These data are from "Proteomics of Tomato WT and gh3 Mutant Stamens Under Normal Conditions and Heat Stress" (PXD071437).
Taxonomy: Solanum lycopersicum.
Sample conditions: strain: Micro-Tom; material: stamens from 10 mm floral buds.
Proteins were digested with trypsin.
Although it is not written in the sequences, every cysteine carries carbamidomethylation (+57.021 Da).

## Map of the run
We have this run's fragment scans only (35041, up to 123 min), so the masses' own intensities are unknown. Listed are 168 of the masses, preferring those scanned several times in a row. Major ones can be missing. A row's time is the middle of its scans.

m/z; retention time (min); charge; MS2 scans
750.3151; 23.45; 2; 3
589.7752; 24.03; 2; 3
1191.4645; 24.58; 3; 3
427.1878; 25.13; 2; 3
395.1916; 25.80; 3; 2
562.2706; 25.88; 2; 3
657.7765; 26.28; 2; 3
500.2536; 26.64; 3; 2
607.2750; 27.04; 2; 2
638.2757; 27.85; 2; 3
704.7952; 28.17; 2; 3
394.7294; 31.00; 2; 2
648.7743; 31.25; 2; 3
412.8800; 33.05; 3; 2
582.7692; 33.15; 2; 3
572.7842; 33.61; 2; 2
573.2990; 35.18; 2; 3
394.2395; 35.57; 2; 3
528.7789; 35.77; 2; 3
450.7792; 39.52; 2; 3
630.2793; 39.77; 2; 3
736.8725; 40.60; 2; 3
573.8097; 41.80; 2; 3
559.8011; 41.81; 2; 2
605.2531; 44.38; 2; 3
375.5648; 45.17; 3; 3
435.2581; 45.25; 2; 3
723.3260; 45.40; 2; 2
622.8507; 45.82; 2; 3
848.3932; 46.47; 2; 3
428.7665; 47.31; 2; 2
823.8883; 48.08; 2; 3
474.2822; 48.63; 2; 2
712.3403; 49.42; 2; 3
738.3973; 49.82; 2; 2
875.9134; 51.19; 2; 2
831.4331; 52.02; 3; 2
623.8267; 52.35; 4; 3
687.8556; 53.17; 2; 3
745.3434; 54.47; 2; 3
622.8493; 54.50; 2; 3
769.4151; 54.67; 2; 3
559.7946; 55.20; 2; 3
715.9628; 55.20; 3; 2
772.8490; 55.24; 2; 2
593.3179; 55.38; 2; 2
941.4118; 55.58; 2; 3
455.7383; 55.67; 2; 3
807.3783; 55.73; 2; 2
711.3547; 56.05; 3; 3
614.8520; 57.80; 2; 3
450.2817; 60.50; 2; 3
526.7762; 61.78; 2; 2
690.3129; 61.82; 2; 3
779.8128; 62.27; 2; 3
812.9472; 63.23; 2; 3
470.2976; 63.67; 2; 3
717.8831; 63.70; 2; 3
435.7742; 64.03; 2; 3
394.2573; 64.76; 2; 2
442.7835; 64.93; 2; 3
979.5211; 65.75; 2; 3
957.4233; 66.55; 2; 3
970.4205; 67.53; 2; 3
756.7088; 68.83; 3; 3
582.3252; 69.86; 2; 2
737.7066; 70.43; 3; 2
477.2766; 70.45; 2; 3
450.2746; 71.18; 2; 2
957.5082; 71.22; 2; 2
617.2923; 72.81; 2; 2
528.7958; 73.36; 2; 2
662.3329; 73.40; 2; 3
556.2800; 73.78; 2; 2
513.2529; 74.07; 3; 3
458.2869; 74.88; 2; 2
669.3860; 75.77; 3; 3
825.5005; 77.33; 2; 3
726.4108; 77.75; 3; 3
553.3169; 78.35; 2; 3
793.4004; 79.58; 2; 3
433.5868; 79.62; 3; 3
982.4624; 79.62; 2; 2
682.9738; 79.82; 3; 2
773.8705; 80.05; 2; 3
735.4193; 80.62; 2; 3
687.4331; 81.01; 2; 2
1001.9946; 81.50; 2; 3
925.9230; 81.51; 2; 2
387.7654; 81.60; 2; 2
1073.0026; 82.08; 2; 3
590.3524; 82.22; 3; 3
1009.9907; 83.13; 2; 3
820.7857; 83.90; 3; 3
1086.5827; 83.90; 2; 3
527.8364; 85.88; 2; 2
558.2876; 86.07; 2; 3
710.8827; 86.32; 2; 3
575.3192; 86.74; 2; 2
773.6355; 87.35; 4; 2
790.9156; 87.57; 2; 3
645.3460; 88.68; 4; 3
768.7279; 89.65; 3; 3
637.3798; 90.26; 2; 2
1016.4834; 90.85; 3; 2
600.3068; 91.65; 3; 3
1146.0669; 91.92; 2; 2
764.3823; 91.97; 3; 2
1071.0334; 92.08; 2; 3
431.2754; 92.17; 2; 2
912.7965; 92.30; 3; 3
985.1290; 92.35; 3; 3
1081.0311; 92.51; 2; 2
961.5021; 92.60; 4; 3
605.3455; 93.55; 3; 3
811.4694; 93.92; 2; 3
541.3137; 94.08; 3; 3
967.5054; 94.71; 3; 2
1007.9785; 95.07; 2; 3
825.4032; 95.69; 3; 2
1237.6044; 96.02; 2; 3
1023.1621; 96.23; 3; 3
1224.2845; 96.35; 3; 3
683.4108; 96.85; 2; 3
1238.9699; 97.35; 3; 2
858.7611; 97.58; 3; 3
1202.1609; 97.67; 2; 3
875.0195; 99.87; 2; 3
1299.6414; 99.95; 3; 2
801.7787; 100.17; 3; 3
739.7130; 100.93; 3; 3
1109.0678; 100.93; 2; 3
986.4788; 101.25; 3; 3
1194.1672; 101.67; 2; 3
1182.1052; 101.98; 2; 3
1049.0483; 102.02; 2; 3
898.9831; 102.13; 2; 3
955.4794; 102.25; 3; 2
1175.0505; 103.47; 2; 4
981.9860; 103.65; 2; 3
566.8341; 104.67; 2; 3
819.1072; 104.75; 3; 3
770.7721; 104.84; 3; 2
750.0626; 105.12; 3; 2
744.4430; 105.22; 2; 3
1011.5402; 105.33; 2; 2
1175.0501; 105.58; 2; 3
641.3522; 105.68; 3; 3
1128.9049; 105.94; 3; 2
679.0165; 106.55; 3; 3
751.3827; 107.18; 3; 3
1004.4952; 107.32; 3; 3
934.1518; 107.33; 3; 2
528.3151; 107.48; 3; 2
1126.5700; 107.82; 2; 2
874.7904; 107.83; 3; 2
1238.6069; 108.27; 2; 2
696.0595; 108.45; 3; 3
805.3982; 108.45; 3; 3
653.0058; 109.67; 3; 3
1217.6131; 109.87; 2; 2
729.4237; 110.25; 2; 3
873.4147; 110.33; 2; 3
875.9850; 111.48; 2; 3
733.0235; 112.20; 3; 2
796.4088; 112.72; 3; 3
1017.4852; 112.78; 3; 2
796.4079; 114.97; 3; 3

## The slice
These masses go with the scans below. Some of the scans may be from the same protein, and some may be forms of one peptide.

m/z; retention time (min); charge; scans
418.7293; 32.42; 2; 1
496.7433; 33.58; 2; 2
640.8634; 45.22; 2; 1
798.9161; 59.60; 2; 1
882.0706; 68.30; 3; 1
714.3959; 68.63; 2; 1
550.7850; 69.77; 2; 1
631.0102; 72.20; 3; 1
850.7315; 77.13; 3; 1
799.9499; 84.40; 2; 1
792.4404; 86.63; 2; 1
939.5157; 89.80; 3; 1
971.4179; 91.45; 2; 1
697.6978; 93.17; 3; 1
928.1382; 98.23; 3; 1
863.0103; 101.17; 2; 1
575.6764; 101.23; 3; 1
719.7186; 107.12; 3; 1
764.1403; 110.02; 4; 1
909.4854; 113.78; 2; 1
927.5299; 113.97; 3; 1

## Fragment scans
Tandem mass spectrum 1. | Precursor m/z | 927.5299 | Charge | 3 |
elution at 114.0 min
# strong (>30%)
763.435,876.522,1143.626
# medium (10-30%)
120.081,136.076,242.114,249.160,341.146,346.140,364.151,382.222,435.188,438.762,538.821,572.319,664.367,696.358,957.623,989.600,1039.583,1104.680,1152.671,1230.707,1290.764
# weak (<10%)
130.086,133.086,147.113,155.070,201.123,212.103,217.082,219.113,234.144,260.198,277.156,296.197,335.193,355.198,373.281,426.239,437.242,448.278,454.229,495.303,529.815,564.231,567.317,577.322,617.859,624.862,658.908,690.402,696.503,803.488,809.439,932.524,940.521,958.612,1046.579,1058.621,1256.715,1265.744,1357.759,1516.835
Peak identities: 130.086 [y1-NH3+], 136.076 [Imm-Y], 147.113 [y1+], 201.123 [internal-IS], 212.103 [internal-PN], 234.144 [y2+], 249.160 [a2+], 277.156 [b2+], 335.193 [y3+], 341.146 [internal-PNE], 426.239 [internal-TLPN], 437.242 [internal-LPPE], 448.278 [y4+], 454.229 [internal-LPNE], 567.317 [internal-PELQV], 572.319 [y10++], 577.322 [y5+], 664.367 [internal-PPELQV], 690.402 [y6+], 696.358 [internal-PNEILE], 803.488 [y7+], 932.524 [y8+], 940.521 [b8+], 1039.583 [b9+], 1046.579 [y9+], 1143.626 [y10+], 1152.671 [b10+], 1256.715 [y11+], 1265.744 [b11+], 1357.759 [y12+]
Call: YLPPELQVVLISATLPNEILEITSK (prob. 99%)
From: RNA helicase (LOC101256152, A0A3Q7IVC4)

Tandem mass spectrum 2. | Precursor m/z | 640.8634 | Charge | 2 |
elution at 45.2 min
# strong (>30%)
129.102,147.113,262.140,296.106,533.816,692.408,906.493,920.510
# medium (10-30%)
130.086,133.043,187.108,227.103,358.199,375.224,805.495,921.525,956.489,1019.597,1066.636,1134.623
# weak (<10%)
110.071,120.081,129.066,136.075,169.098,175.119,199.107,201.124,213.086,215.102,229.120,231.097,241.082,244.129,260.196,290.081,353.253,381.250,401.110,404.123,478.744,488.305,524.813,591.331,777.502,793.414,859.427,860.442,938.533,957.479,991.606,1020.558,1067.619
Peak identities: 129.102 [y1-H2O+], 130.086 [y1-NH3+], 147.113 [y1+], 187.108 [a2+], 199.107 [internal-PE-CO], 201.124 [internal-ID-CO], 213.086 [internal-DP], 215.102 [b2+], 227.103 [internal-PE], 229.120 [internal-ID], 244.129 [y2-H2O+], 262.140 [y2+], 358.199 [y3-NH3+], 375.224 [y3+], 488.305 [y4+], 524.813 [y9-H2O++], 533.816 [y9++], 591.331 [y10++], 692.408 [internal-PERPVL], 793.414 [b7+], 906.493 [b8+], 1019.597 [b9+], 1066.636 [y9+], 1134.623 [b10+]
Call: VDPERPVLIDK (prob. 99%)
From: Carbamoyl phosphate synthase arginine-specific large chain, chloroplastic (A0A3Q7H3D4)

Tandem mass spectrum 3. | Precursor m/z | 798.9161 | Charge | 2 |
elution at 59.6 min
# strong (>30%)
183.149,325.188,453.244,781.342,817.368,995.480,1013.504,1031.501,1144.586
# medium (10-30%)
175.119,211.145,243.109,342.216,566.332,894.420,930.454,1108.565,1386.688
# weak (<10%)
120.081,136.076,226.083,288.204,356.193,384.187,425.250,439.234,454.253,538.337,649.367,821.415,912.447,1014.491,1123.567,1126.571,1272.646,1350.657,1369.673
Peak identities: no ion series assigned
Call: not identified

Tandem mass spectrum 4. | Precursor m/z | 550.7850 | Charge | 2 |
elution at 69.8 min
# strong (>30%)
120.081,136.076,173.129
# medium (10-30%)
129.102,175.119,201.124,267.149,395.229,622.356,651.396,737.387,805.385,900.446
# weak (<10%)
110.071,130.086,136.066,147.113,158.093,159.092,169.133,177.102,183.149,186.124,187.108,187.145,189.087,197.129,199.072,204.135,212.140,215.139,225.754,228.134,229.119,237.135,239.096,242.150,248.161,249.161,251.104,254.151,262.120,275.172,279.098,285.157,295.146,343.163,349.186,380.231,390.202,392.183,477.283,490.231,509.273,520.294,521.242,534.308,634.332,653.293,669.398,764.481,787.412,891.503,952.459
Peak identities: 120.081 [Imm-F], 129.102 [y1-H2O+], 130.086 [y1-NH3+], 136.076 [Imm-Y], 147.113 [y1+], 173.129 [a2+], 201.124 [b2+], 228.134 [internal-LN], 229.119 [internal-DL], 248.161 [y2+], 251.104 [internal-YD-CO], 262.120 [internal-NF], 279.098 [internal-YD], 343.163 [internal-DLN], 392.183 [internal-LYD], 395.229 [y3+], 490.231 [internal-DLNF], 509.273 [y4+], 622.356 [y5+], 737.387 [y6+], 900.446 [y7+]
Call: SLYDLNFTK (prob. 99%)
From: Carbamoyl phosphate synthase arginine-specific large chain, chloroplastic (A0A3Q7H3D4)

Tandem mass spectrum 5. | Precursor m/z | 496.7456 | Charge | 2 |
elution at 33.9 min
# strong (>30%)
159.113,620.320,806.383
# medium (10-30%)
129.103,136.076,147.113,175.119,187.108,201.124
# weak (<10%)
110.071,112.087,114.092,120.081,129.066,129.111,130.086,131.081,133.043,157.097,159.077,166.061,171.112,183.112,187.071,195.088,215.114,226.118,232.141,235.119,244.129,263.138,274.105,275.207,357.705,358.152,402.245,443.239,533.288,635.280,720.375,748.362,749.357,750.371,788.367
Peak identities: 112.087 [Imm-R-NH3], 129.103 [internal-VG-CO], 157.097 [internal-VG], 159.077 [internal-GE-CO], 159.113 [a2+], 171.112 [internal-AV], 175.119 [y1+], 187.071 [internal-GE], 187.108 [b2+], 215.114 [y2-NH3+], 226.118 [b3-H2O+], 232.141 [y2+], 244.129 [b3+], 274.105 [internal-GES], 402.245 [y4+], 533.288 [y5+], 620.320 [y6+], 749.357 [y7+], 788.367 [y8-H2O+], 806.383 [y8+]
Call: SVGESMAVGR (prob. 99%)
From: Carbamoyl phosphate synthase arginine-specific large chain, chloroplastic (A0A3Q7H3D4)

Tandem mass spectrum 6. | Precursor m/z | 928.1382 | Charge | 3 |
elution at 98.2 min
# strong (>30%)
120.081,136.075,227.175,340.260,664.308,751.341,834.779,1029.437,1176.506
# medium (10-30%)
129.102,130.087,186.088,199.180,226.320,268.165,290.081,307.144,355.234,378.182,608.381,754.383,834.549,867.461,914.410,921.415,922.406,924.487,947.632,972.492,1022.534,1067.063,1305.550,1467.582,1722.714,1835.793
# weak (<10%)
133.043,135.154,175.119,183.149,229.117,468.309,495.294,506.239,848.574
Peak identities: 120.081 [Imm-F], 129.102 [y1-H2O+], 130.087 [y1-NH3+], 133.043 [Imm-C(cam)], 136.075 [Imm-Y], 186.088 [internal-GQ], 199.180 [a2+], 227.175 [b2+], 268.165 [internal-GPI], 290.081 [internal-CE], 307.144 [y2+], 340.260 [b3+], 355.234 [internal-ILGA], 378.182 [y3+], 506.239 [y4+], 608.381 [internal-PIVIGQ], 664.308 [y6+], 751.341 [y7+], 848.574 [b9+], 914.410 [y8+], 947.632 [b10+], 1029.437 [y9+], 1176.506 [y10+], 1305.550 [y11+]
Call: ILILGAGPIVIGQACEFDYSGTQACK picked at isotope +1 (prob. 98%)
From: Carbamoyl phosphate synthase arginine-specific large chain, chloroplastic (A0A3Q7H3D4)

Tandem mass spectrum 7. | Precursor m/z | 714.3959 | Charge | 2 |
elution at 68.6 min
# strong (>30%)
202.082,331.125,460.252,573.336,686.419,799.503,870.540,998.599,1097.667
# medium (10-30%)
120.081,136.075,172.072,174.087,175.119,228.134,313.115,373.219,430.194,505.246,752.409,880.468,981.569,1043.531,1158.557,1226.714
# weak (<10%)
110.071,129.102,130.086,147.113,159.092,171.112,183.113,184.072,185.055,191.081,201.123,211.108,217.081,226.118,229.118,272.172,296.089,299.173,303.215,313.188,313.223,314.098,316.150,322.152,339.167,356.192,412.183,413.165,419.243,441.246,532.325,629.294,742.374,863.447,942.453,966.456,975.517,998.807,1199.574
Peak identities: 174.087 [a2+], 175.119 [y1+], 183.113 [internal-LS-H2O], 184.072 [b2-H2O+], 185.055 [b2-NH3+], 201.123 [internal-LS], 202.082 [b2+], 211.108 [internal-EV-H2O], 217.081 [internal-SE], 228.134 [internal-VQ], 229.118 [internal-EV], 299.173 [internal-VQA], 313.115 [b3-H2O+], 313.188 [internal-QAL], 314.098 [b3-NH3+], 316.150 [internal-SEV], 331.125 [b3+], 356.192 [y3-NH3+], 373.219 [y3+], 412.183 [b4-H2O+], 413.165 [b4-NH3+], 430.194 [b4+], 460.252 [y4+], 573.336 [y5+], 629.294 [b6+], 686.419 [y6+], 742.374 [b7+], 799.503 [y7+], 870.540 [y8+], 981.569 [y9-NH3+], 998.599 [y9+], 1097.667 [y10+], 1226.714 [y11+]
Call: NSEVQALILSPTR (prob. 99%)
From: RNA helicase (LOC101256152, A0A3Q7IVC4)
Further peaks fit a co-eluting peptide: GNVDYQGYIFPR/2 at m/z 714.85, with 172.072 [b2+], 272.172 [y2+], 419.243 [y3+], 532.325 [y4+], 752.409 [y6+], 880.468 [y7+], 1043.531 [y8+], 1158.557 [y9+]

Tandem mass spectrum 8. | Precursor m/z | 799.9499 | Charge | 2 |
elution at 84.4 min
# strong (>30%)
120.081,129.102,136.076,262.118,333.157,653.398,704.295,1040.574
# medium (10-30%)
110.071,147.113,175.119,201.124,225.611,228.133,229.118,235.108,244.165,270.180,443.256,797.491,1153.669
Peak identities: 120.081 [Imm-F], 129.102 [y1-H2O+], 147.113 [y1+], 228.133 [internal-LN], 244.165 [y2+], 262.118 [b2+], 333.157 [b3+], 443.256 [y4+], 797.491 [y7+], 1040.574 [y9+], 1153.669 [y10+]
Call: FNAILNELQIAQPK (prob. 99%)
From: Carbamoyl phosphate synthase arginine-specific large chain, chloroplastic (A0A3Q7H3D4)

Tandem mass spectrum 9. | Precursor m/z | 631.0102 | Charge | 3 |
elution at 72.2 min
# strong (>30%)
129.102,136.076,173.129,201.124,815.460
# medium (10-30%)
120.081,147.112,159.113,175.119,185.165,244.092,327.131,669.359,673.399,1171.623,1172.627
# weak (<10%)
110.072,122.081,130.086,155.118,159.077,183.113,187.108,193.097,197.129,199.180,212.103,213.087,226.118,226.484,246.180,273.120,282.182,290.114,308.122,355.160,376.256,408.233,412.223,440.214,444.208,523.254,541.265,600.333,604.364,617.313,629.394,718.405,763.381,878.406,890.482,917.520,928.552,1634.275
Peak identities: 129.102 [y1-H2O+], 130.086 [y1-NH3+], 136.076 [Imm-Y], 147.112 [y1+], 159.113 [internal-SV-CO], 173.129 [a2+], 183.113 [b2-H2O+], 187.108 [internal-SV], 201.124 [b2+], 212.103 [internal-PN], 244.092 [internal-DQ], 282.182 [b3-H2O+], 290.114 [internal-GYS-H2O], 308.122 [internal-GYS], 327.131 [internal-PND], 376.256 [y3+], 408.233 [y7++], 440.214 [internal-IPND], 444.208 [internal-SLDQ], 604.364 [y5+], 669.359 [internal-PNDITK], 718.405 [y6+], 815.460 [y7+], 928.552 [y8+], 1171.623 [y10+], 1172.627 [y10+ M+1]
Call: LSVGYSLDQIPNDITKK (prob. 99%)
From: Carbamoyl phosphate synthase arginine-specific large chain, chloroplastic (A0A3Q7H3D4)

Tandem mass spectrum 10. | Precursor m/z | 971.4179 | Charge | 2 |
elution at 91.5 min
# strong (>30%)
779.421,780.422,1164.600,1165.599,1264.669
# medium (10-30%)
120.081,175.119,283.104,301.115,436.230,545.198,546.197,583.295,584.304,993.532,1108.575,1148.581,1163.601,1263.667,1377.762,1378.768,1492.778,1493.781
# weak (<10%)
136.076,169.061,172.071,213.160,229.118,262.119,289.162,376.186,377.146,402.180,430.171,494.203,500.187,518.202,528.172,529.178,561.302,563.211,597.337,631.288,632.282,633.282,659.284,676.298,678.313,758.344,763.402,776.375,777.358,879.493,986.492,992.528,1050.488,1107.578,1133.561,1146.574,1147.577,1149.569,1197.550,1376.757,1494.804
Peak identities: no ion series assigned
Call: not identified

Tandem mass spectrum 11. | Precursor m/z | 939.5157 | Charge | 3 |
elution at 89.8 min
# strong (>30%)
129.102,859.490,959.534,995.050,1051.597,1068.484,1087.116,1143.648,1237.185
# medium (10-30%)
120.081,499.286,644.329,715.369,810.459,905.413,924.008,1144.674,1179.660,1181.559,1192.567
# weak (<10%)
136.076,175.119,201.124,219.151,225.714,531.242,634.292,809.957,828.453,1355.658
Peak identities: 136.076 [Imm-Y], 175.119 [y1+], 531.242 [b5+], 644.329 [b6+], 715.369 [b7+], 809.957 [y15++], 828.453 [b8+], 859.490 [y16++], 924.008 [y17++], 959.534 [y18++], 995.050 [y19++], 1051.597 [y20++], 1087.116 [y21++], 1143.648 [y22++]
Call: SEKDALAIAAEVGYPVVVRPSYVLGGR (prob. 90%)
From: Carbamoyl phosphate synthase arginine-specific large chain, chloroplastic (A0A3Q7H3D4)

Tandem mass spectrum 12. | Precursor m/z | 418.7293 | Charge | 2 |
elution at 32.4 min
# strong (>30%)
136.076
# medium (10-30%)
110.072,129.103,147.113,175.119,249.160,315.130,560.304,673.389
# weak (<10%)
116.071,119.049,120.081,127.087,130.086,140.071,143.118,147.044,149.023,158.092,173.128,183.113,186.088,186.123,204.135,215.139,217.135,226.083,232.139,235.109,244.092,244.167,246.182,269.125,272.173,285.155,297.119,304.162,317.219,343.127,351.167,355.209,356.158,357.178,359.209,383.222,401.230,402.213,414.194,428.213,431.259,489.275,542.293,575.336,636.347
Peak identities: 129.103 [y1-H2O+], 130.086 [y1-NH3+], 136.076 [Imm-Y], 147.113 [y1+], 158.092 [internal-NA-CO], 186.088 [internal-NA], 226.083 [internal-EN-H2O], 244.092 [internal-EN], 246.182 [y2+], 249.160 [a2+], 285.155 [internal-NAV], 297.119 [internal-ENA-H2O], 315.130 [internal-ENA], 317.219 [y3+], 357.178 [internal-LEN], 428.213 [internal-LENA], 431.259 [y4+], 542.293 [y5-H2O+], 560.304 [y5+], 673.389 [y6+]
Call: YLENAVK (prob. 99%)
From: Carbamoyl phosphate synthase arginine-specific large chain, chloroplastic (A0A3Q7H3D4)

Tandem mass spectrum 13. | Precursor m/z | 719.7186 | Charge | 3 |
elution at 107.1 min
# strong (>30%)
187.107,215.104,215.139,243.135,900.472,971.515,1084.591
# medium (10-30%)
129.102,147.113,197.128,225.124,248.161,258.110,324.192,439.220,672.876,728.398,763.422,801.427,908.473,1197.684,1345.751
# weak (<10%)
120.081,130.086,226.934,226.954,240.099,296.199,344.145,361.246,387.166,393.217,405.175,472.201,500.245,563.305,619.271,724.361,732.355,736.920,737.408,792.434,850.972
Peak identities: 120.081 [Imm-F], 129.102 [y1-H2O+], 130.086 [y1-NH3+], 147.113 [y1+], 187.107 [internal-VD-CO], 215.104 [internal-VD], 215.139 [a2+], 225.124 [b2-H2O+], 240.099 [internal-EQ-H2O], 243.135 [b2+], 248.161 [y2+], 258.110 [internal-EQ], 324.192 [b3-H2O+], 344.145 [internal-DVE], 361.246 [y3+], 387.166 [internal-EQF-H2O], 405.175 [internal-EQF], 439.220 [b4-H2O+], 472.201 [internal-DVEQ], 563.305 [y5+], 672.876 [y12++], 728.398 [y13-NH3++], 736.920 [y13++], 763.422 [y7+], 792.434 [y14-H2O++], 801.427 [y14++], 850.972 [y15++], 900.472 [y8+], 908.473 [y16++], 971.515 [y9+], 1084.591 [y10+], 1197.684 [y11+]
Call: ELVDVEQFLLAHSLSDLTK (prob. 99%)
From: Carbamoyl phosphate synthase arginine-specific large chain, chloroplastic (A0A3Q7H3D4)

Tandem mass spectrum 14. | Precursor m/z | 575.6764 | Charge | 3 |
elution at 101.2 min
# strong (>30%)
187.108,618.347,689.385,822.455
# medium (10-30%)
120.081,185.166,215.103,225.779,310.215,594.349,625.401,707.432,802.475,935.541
Peak identities: 310.215 [b3+], 618.347 [y6+], 625.401 [b6+], 689.385 [y7+], 802.475 [y8+]
Call: IPVITTVAGALATADAIK (prob. 90%)
From: Carbamoyl phosphate synthase arginine-specific large chain, chloroplastic (A0A3Q7H3D4)

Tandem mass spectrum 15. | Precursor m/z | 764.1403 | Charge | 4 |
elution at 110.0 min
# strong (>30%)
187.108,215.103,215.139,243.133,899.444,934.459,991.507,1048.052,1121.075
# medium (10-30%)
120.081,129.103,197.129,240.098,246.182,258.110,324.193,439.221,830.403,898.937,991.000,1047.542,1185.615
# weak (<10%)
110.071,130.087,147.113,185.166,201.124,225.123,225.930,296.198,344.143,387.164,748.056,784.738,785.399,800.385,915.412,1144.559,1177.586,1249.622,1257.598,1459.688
Against scan 13, the neutral mass is about 896.40 Da heavier. Recurring here: that scan's b2+ and y1+. Shifted by that mass, divided by the ion's charge: scan 13's y2+ to 1144.559 (y9+ here), y5+ to 1459.688 (y12+ here), y12++ to 1121.075 (y19++ here), y14++ to 1249.622 (y21++ here).
Peak identities: 110.071 [Imm-H], 120.081 [Imm-F], 129.103 [y1-H2O+], 130.087 [y1-NH3+], 147.113 [y1+], 187.108 [internal-VD-CO], 201.124 [internal-SL], 215.103 [internal-VD], 215.139 [a2+], 225.123 [b2-H2O+], 240.098 [internal-EQ-H2O], 243.133 [b2+], 246.182 [y2+], 258.110 [internal-EQ], 324.193 [b3-H2O+], 344.143 [internal-DVE], 439.221 [b4-H2O+], 800.385 [y6+], 830.403 [y14++], 898.937 [y15++], 899.444 [y15++ M+1], 915.412 [y7+], 934.459 [y16++], 991.000 [y17++], 991.507 [y17++ M+1], 1047.542 [y18++], 1121.075 [y19++], 1144.559 [y9+], 1249.622 [y21++], 1459.688 [y12+]
Call: ELVDVEQFLLAHSLSDLTKDDFYEVK (prob. 99%)
From: Carbamoyl phosphate synthase arginine-specific large chain, chloroplastic (A0A3Q7H3D4)

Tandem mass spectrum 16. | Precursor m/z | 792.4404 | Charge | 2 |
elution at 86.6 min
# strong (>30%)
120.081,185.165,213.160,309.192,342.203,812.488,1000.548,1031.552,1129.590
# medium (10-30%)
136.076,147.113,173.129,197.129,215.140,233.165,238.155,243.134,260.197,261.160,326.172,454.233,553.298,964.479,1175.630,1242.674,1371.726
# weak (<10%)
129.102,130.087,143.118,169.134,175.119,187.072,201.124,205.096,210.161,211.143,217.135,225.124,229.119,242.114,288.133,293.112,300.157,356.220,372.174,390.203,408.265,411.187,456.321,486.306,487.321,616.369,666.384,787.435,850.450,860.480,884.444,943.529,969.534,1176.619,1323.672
Peak identities: 129.102 [y1-H2O+], 130.087 [y1-NH3+], 147.113 [y1+], 169.134 [internal-PV-CO], 185.165 [a2+], 187.072 [internal-EG], 197.129 [internal-PV], 201.124 [internal-VE-CO], 213.160 [b2+], 215.140 [internal-LE-CO], 225.124 [internal-LE-H2O], 229.119 [internal-VE], 243.134 [internal-LE], 260.197 [y2+], 300.157 [internal-LEG], 326.172 [internal-PVE], 342.203 [b3+], 356.220 [internal-LEL], 372.174 [internal-ELE], 454.233 [internal-PVEQ], 487.321 [y4+], 553.298 [internal-PVEQV], 616.369 [y5+], 666.384 [internal-PVEQVL], 812.488 [y7+], 943.529 [y8+], 1000.548 [y9+], 1129.590 [y10+], 1242.674 [y11+], 1371.726 [y12+]
Call: VLELEGMPVEQVLK (prob. 99%)
From: Carbamoyl phosphate synthase arginine-specific large chain, chloroplastic (A0A3Q7H3D4)

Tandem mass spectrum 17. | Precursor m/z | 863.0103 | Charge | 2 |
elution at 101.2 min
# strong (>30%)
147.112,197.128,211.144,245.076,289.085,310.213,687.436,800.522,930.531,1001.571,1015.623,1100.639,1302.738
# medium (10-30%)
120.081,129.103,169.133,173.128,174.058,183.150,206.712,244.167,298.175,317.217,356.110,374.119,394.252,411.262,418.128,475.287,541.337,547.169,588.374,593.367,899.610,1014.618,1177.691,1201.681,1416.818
Peak identities: 129.103 [y1-H2O+], 147.112 [y1+], 169.133 [internal-PV-CO], 183.150 [a2+], 197.128 [internal-PV], 211.144 [b2+], 310.213 [b3+], 411.262 [internal-PVIT], 930.531 [y10+], 1001.571 [y11+], 1100.639 [y12+], 1201.681 [y13+], 1302.738 [y14+]
Call: IPVITTVAGALATADAIK (prob. 90%)
From: Carbamoyl phosphate synthase arginine-specific large chain, chloroplastic (A0A3Q7H3D4)

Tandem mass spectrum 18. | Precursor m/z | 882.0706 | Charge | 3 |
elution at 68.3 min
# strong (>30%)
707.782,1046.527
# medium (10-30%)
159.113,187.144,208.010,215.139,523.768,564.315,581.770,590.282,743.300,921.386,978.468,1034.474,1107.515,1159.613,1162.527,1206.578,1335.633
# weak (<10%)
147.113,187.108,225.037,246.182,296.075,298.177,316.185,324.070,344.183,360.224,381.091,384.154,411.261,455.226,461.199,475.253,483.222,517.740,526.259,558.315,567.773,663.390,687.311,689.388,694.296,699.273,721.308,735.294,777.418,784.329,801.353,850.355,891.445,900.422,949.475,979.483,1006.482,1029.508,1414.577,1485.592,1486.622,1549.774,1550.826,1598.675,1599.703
Peak identities: no ion series assigned
Call: no confident match

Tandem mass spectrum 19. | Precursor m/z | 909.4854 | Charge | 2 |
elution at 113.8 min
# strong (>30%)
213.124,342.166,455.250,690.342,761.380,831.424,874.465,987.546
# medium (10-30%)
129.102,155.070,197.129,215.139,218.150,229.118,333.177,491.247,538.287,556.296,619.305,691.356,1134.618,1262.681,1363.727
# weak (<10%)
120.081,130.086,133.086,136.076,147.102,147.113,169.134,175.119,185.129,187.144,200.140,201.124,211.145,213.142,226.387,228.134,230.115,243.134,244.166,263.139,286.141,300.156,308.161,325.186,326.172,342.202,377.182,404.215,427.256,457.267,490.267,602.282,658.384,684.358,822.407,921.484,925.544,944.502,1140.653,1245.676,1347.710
Peak identities: 120.081 [Imm-F], 129.102 [y1-H2O+], 130.086 [y1-NH3+], 147.113 [y1+], 185.129 [a2+], 187.144 [internal-IT-CO], 197.129 [internal-IT-H2O], 200.140 [y2-H2O+], 201.124 [y2-NH3+], 213.124 [b2+], 215.139 [internal-IT], 218.150 [y2+], 229.118 [internal-VE], 230.115 [internal-TQ], 243.134 [internal-EI], 333.177 [y3+], 342.166 [b3+], 342.202 [internal-VEI], 377.182 [internal-TQF], 404.215 [y4+], 427.256 [a4+], 455.250 [b4+], 490.267 [internal-ITQF], 491.247 [y5+], 538.287 [b5-H2O+], 556.296 [b5+], 602.282 [y6-NH3+], 619.305 [y6+], 684.358 [b6+], 690.342 [y7+], 761.380 [y8+], 831.424 [b7+], 874.465 [y9+], 944.502 [b8+], 987.546 [y10+], 1134.618 [y11+], 1262.681 [y12+], 1363.727 [y13+]
Call: (ac)-AVEITQFLLAAQSADAK (prob. 99%)
From: Importin N-terminal domain-containing protein (LOC101258299, A0A3Q7IRK9)

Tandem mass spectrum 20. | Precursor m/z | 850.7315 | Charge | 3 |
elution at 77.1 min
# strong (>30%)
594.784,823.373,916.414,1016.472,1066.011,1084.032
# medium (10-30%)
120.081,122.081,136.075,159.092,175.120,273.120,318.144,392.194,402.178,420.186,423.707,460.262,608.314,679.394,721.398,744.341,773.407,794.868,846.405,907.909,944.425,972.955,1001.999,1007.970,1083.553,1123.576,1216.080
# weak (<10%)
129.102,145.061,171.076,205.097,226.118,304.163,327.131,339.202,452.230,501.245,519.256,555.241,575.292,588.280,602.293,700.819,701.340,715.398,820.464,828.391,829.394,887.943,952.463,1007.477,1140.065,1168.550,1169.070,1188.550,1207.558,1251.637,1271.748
Peak identities: 120.081 [Imm-F], 145.061 [b2+], 159.092 [Imm-W], 175.120 [y1+], 205.097 [internal-GF], 273.120 [b4+], 304.163 [y2+], 327.131 [internal-PDN], 392.194 [a5+], 402.178 [b5-H2O+], 420.186 [b5+], 423.707 [y7++], 460.262 [y3+], 501.245 [b6-H2O+], 519.256 [b6+], 555.241 [internal-PDNID], 575.292 [y4+], 588.280 [b7-H2O+], 594.784 [y10++], 700.819 [y12++], 744.341 [y13++], 794.868 [y14++], 823.373 [y15++], 828.391 [y7-H2O+], 846.405 [y7+], 907.909 [y16-NH3++], 916.414 [y16++], 972.955 [y17++], 1007.477 [y18-H2O++], 1007.970 [y18-NH3++], 1016.472 [y18++], 1066.011 [y19++], 1188.550 [y10+]
Call: SGAGFVSIWGTSPDNIDAAEDRER (prob. 99%)
From: Carbamoyl phosphate synthase arginine-specific large chain, chloroplastic (A0A3Q7H3D4)
Further peaks fit a co-eluting peptide: VGSIPDSPTGGGIYQDTSVLGVNYR/3 at m/z 851.43, with 608.314 [y5+], 721.398 [y6+], 820.464 [y7+], 1123.576 [y10+], 1251.637 [y11+]

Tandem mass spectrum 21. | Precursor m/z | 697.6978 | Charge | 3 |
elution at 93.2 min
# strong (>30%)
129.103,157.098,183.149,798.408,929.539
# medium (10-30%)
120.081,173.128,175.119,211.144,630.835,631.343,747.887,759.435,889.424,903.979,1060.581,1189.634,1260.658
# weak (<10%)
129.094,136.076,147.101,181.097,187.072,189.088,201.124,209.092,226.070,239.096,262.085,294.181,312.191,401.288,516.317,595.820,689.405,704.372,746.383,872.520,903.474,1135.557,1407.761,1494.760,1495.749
Peak identities: 120.081 [Imm-F], 129.103 [a2+], 157.098 [b2+], 175.119 [y1+], 183.149 [internal-PI-CO], 189.088 [internal-TS], 211.144 [internal-PI], 294.181 [internal-PIT-H2O], 312.191 [internal-PIT], 401.288 [y3+], 516.317 [y4+], 630.835 [y11++], 631.343 [y5+], 704.372 [y12++], 747.887 [y13++], 759.435 [y6+], 798.408 [y14++], 872.520 [y7+], 903.474 [y16++], 929.539 [y8+], 1060.581 [y9+], 1189.634 [y10+], 1260.658 [y11+], 1494.760 [y13+]
Call: GVEPITSFAEMGIKDDLLR (prob. 99%)
From: RNA helicase (LOC101256152, A0A3Q7IVC4)

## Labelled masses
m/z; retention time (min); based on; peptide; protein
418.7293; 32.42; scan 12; YLENAVK; Carbamoyl phosphate synthase arginine-specific large chain, chloroplastic (A0A3Q7H3D4)
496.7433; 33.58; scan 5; SVGESMAVGR; Carbamoyl phosphate synthase arginine-specific large chain, chloroplastic (A0A3Q7H3D4)
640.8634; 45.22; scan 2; VDPERPVLIDK; Carbamoyl phosphate synthase arginine-specific large chain, chloroplastic (A0A3Q7H3D4)
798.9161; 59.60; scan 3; unlabelled; -
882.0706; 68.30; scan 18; unlabelled; -
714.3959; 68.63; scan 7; NSEVQALILSPTR; RNA helicase (A0A3Q7IVC4)
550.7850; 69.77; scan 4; SLYDLNFTK; Carbamoyl phosphate synthase arginine-specific large chain, chloroplastic (A0A3Q7H3D4)
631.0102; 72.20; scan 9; LSVGYSLDQIPNDITKK; Carbamoyl phosphate synthase arginine-specific large chain, chloroplastic (A0A3Q7H3D4)
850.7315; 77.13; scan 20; SGAGFVSIWGTSPDNIDAAEDRER; Carbamoyl phosphate synthase arginine-specific large chain, chloroplastic (A0A3Q7H3D4)
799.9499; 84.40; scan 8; FNAILNELQIAQPK; Carbamoyl phosphate synthase arginine-specific large chain, chloroplastic (A0A3Q7H3D4)
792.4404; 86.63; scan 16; VLELEGMPVEQVLK; Carbamoyl phosphate synthase arginine-specific large chain, chloroplastic (A0A3Q7H3D4)
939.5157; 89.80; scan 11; SEKDALAIAAEVGYPVVVRPSYVLGGR; Carbamoyl phosphate synthase arginine-specific large chain, chloroplastic (A0A3Q7H3D4)
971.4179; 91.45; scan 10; unlabelled; -
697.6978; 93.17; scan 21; GVEPITSFAEMGIKDDLLR; RNA helicase (A0A3Q7IVC4)
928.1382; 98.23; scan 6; ILILGAGPIVIGQACEFDYSGTQACK picked at isotope +1; Carbamoyl phosphate synthase arginine-specific large chain, chloroplastic (A0A3Q7H3D4)
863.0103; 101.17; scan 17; IPVITTVAGALATADAIK; Carbamoyl phosphate synthase arginine-specific large chain, chloroplastic (A0A3Q7H3D4)
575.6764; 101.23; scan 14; IPVITTVAGALATADAIK; Carbamoyl phosphate synthase arginine-specific large chain, chloroplastic (A0A3Q7H3D4)
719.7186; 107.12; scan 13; ELVDVEQFLLAHSLSDLTK; Carbamoyl phosphate synthase arginine-specific large chain, chloroplastic (A0A3Q7H3D4)
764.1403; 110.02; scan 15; ELVDVEQFLLAHSLSDLTKDDFYEVK; Carbamoyl phosphate synthase arginine-specific large chain, chloroplastic (A0A3Q7H3D4)
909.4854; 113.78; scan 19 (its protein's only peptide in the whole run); (ac)-AVEITQFLLAAQSADAK; Importin N-terminal domain-containing protein (A0A3Q7IRK9) (rests on one peptide)
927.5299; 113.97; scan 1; YLPPELQVVLISATLPNEILEITSK; RNA helicase (A0A3Q7IVC4)

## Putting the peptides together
- Scans 1, 7 and 21: 3 peptides of RNA helicase (LOC101256152, A0A3Q7IVC4). These scans cover residues 31-49, 102-114 and 205-229 of its 409 residues.
- Scans 2, 4, 5, 6, 8, 9, 11, 12, 13, 14, 15, 16, 17 and 20: 13 peptides of Carbamoyl phosphate synthase arginine-specific large chain, chloroplastic (A0A3Q7H3D4). These scans cover residues 101-126, 418-434, 468-477, 556-581, 754-791, 797-823, 837-854, 975-983, 1082-1095 and 1141-1158 of its 1192 residues.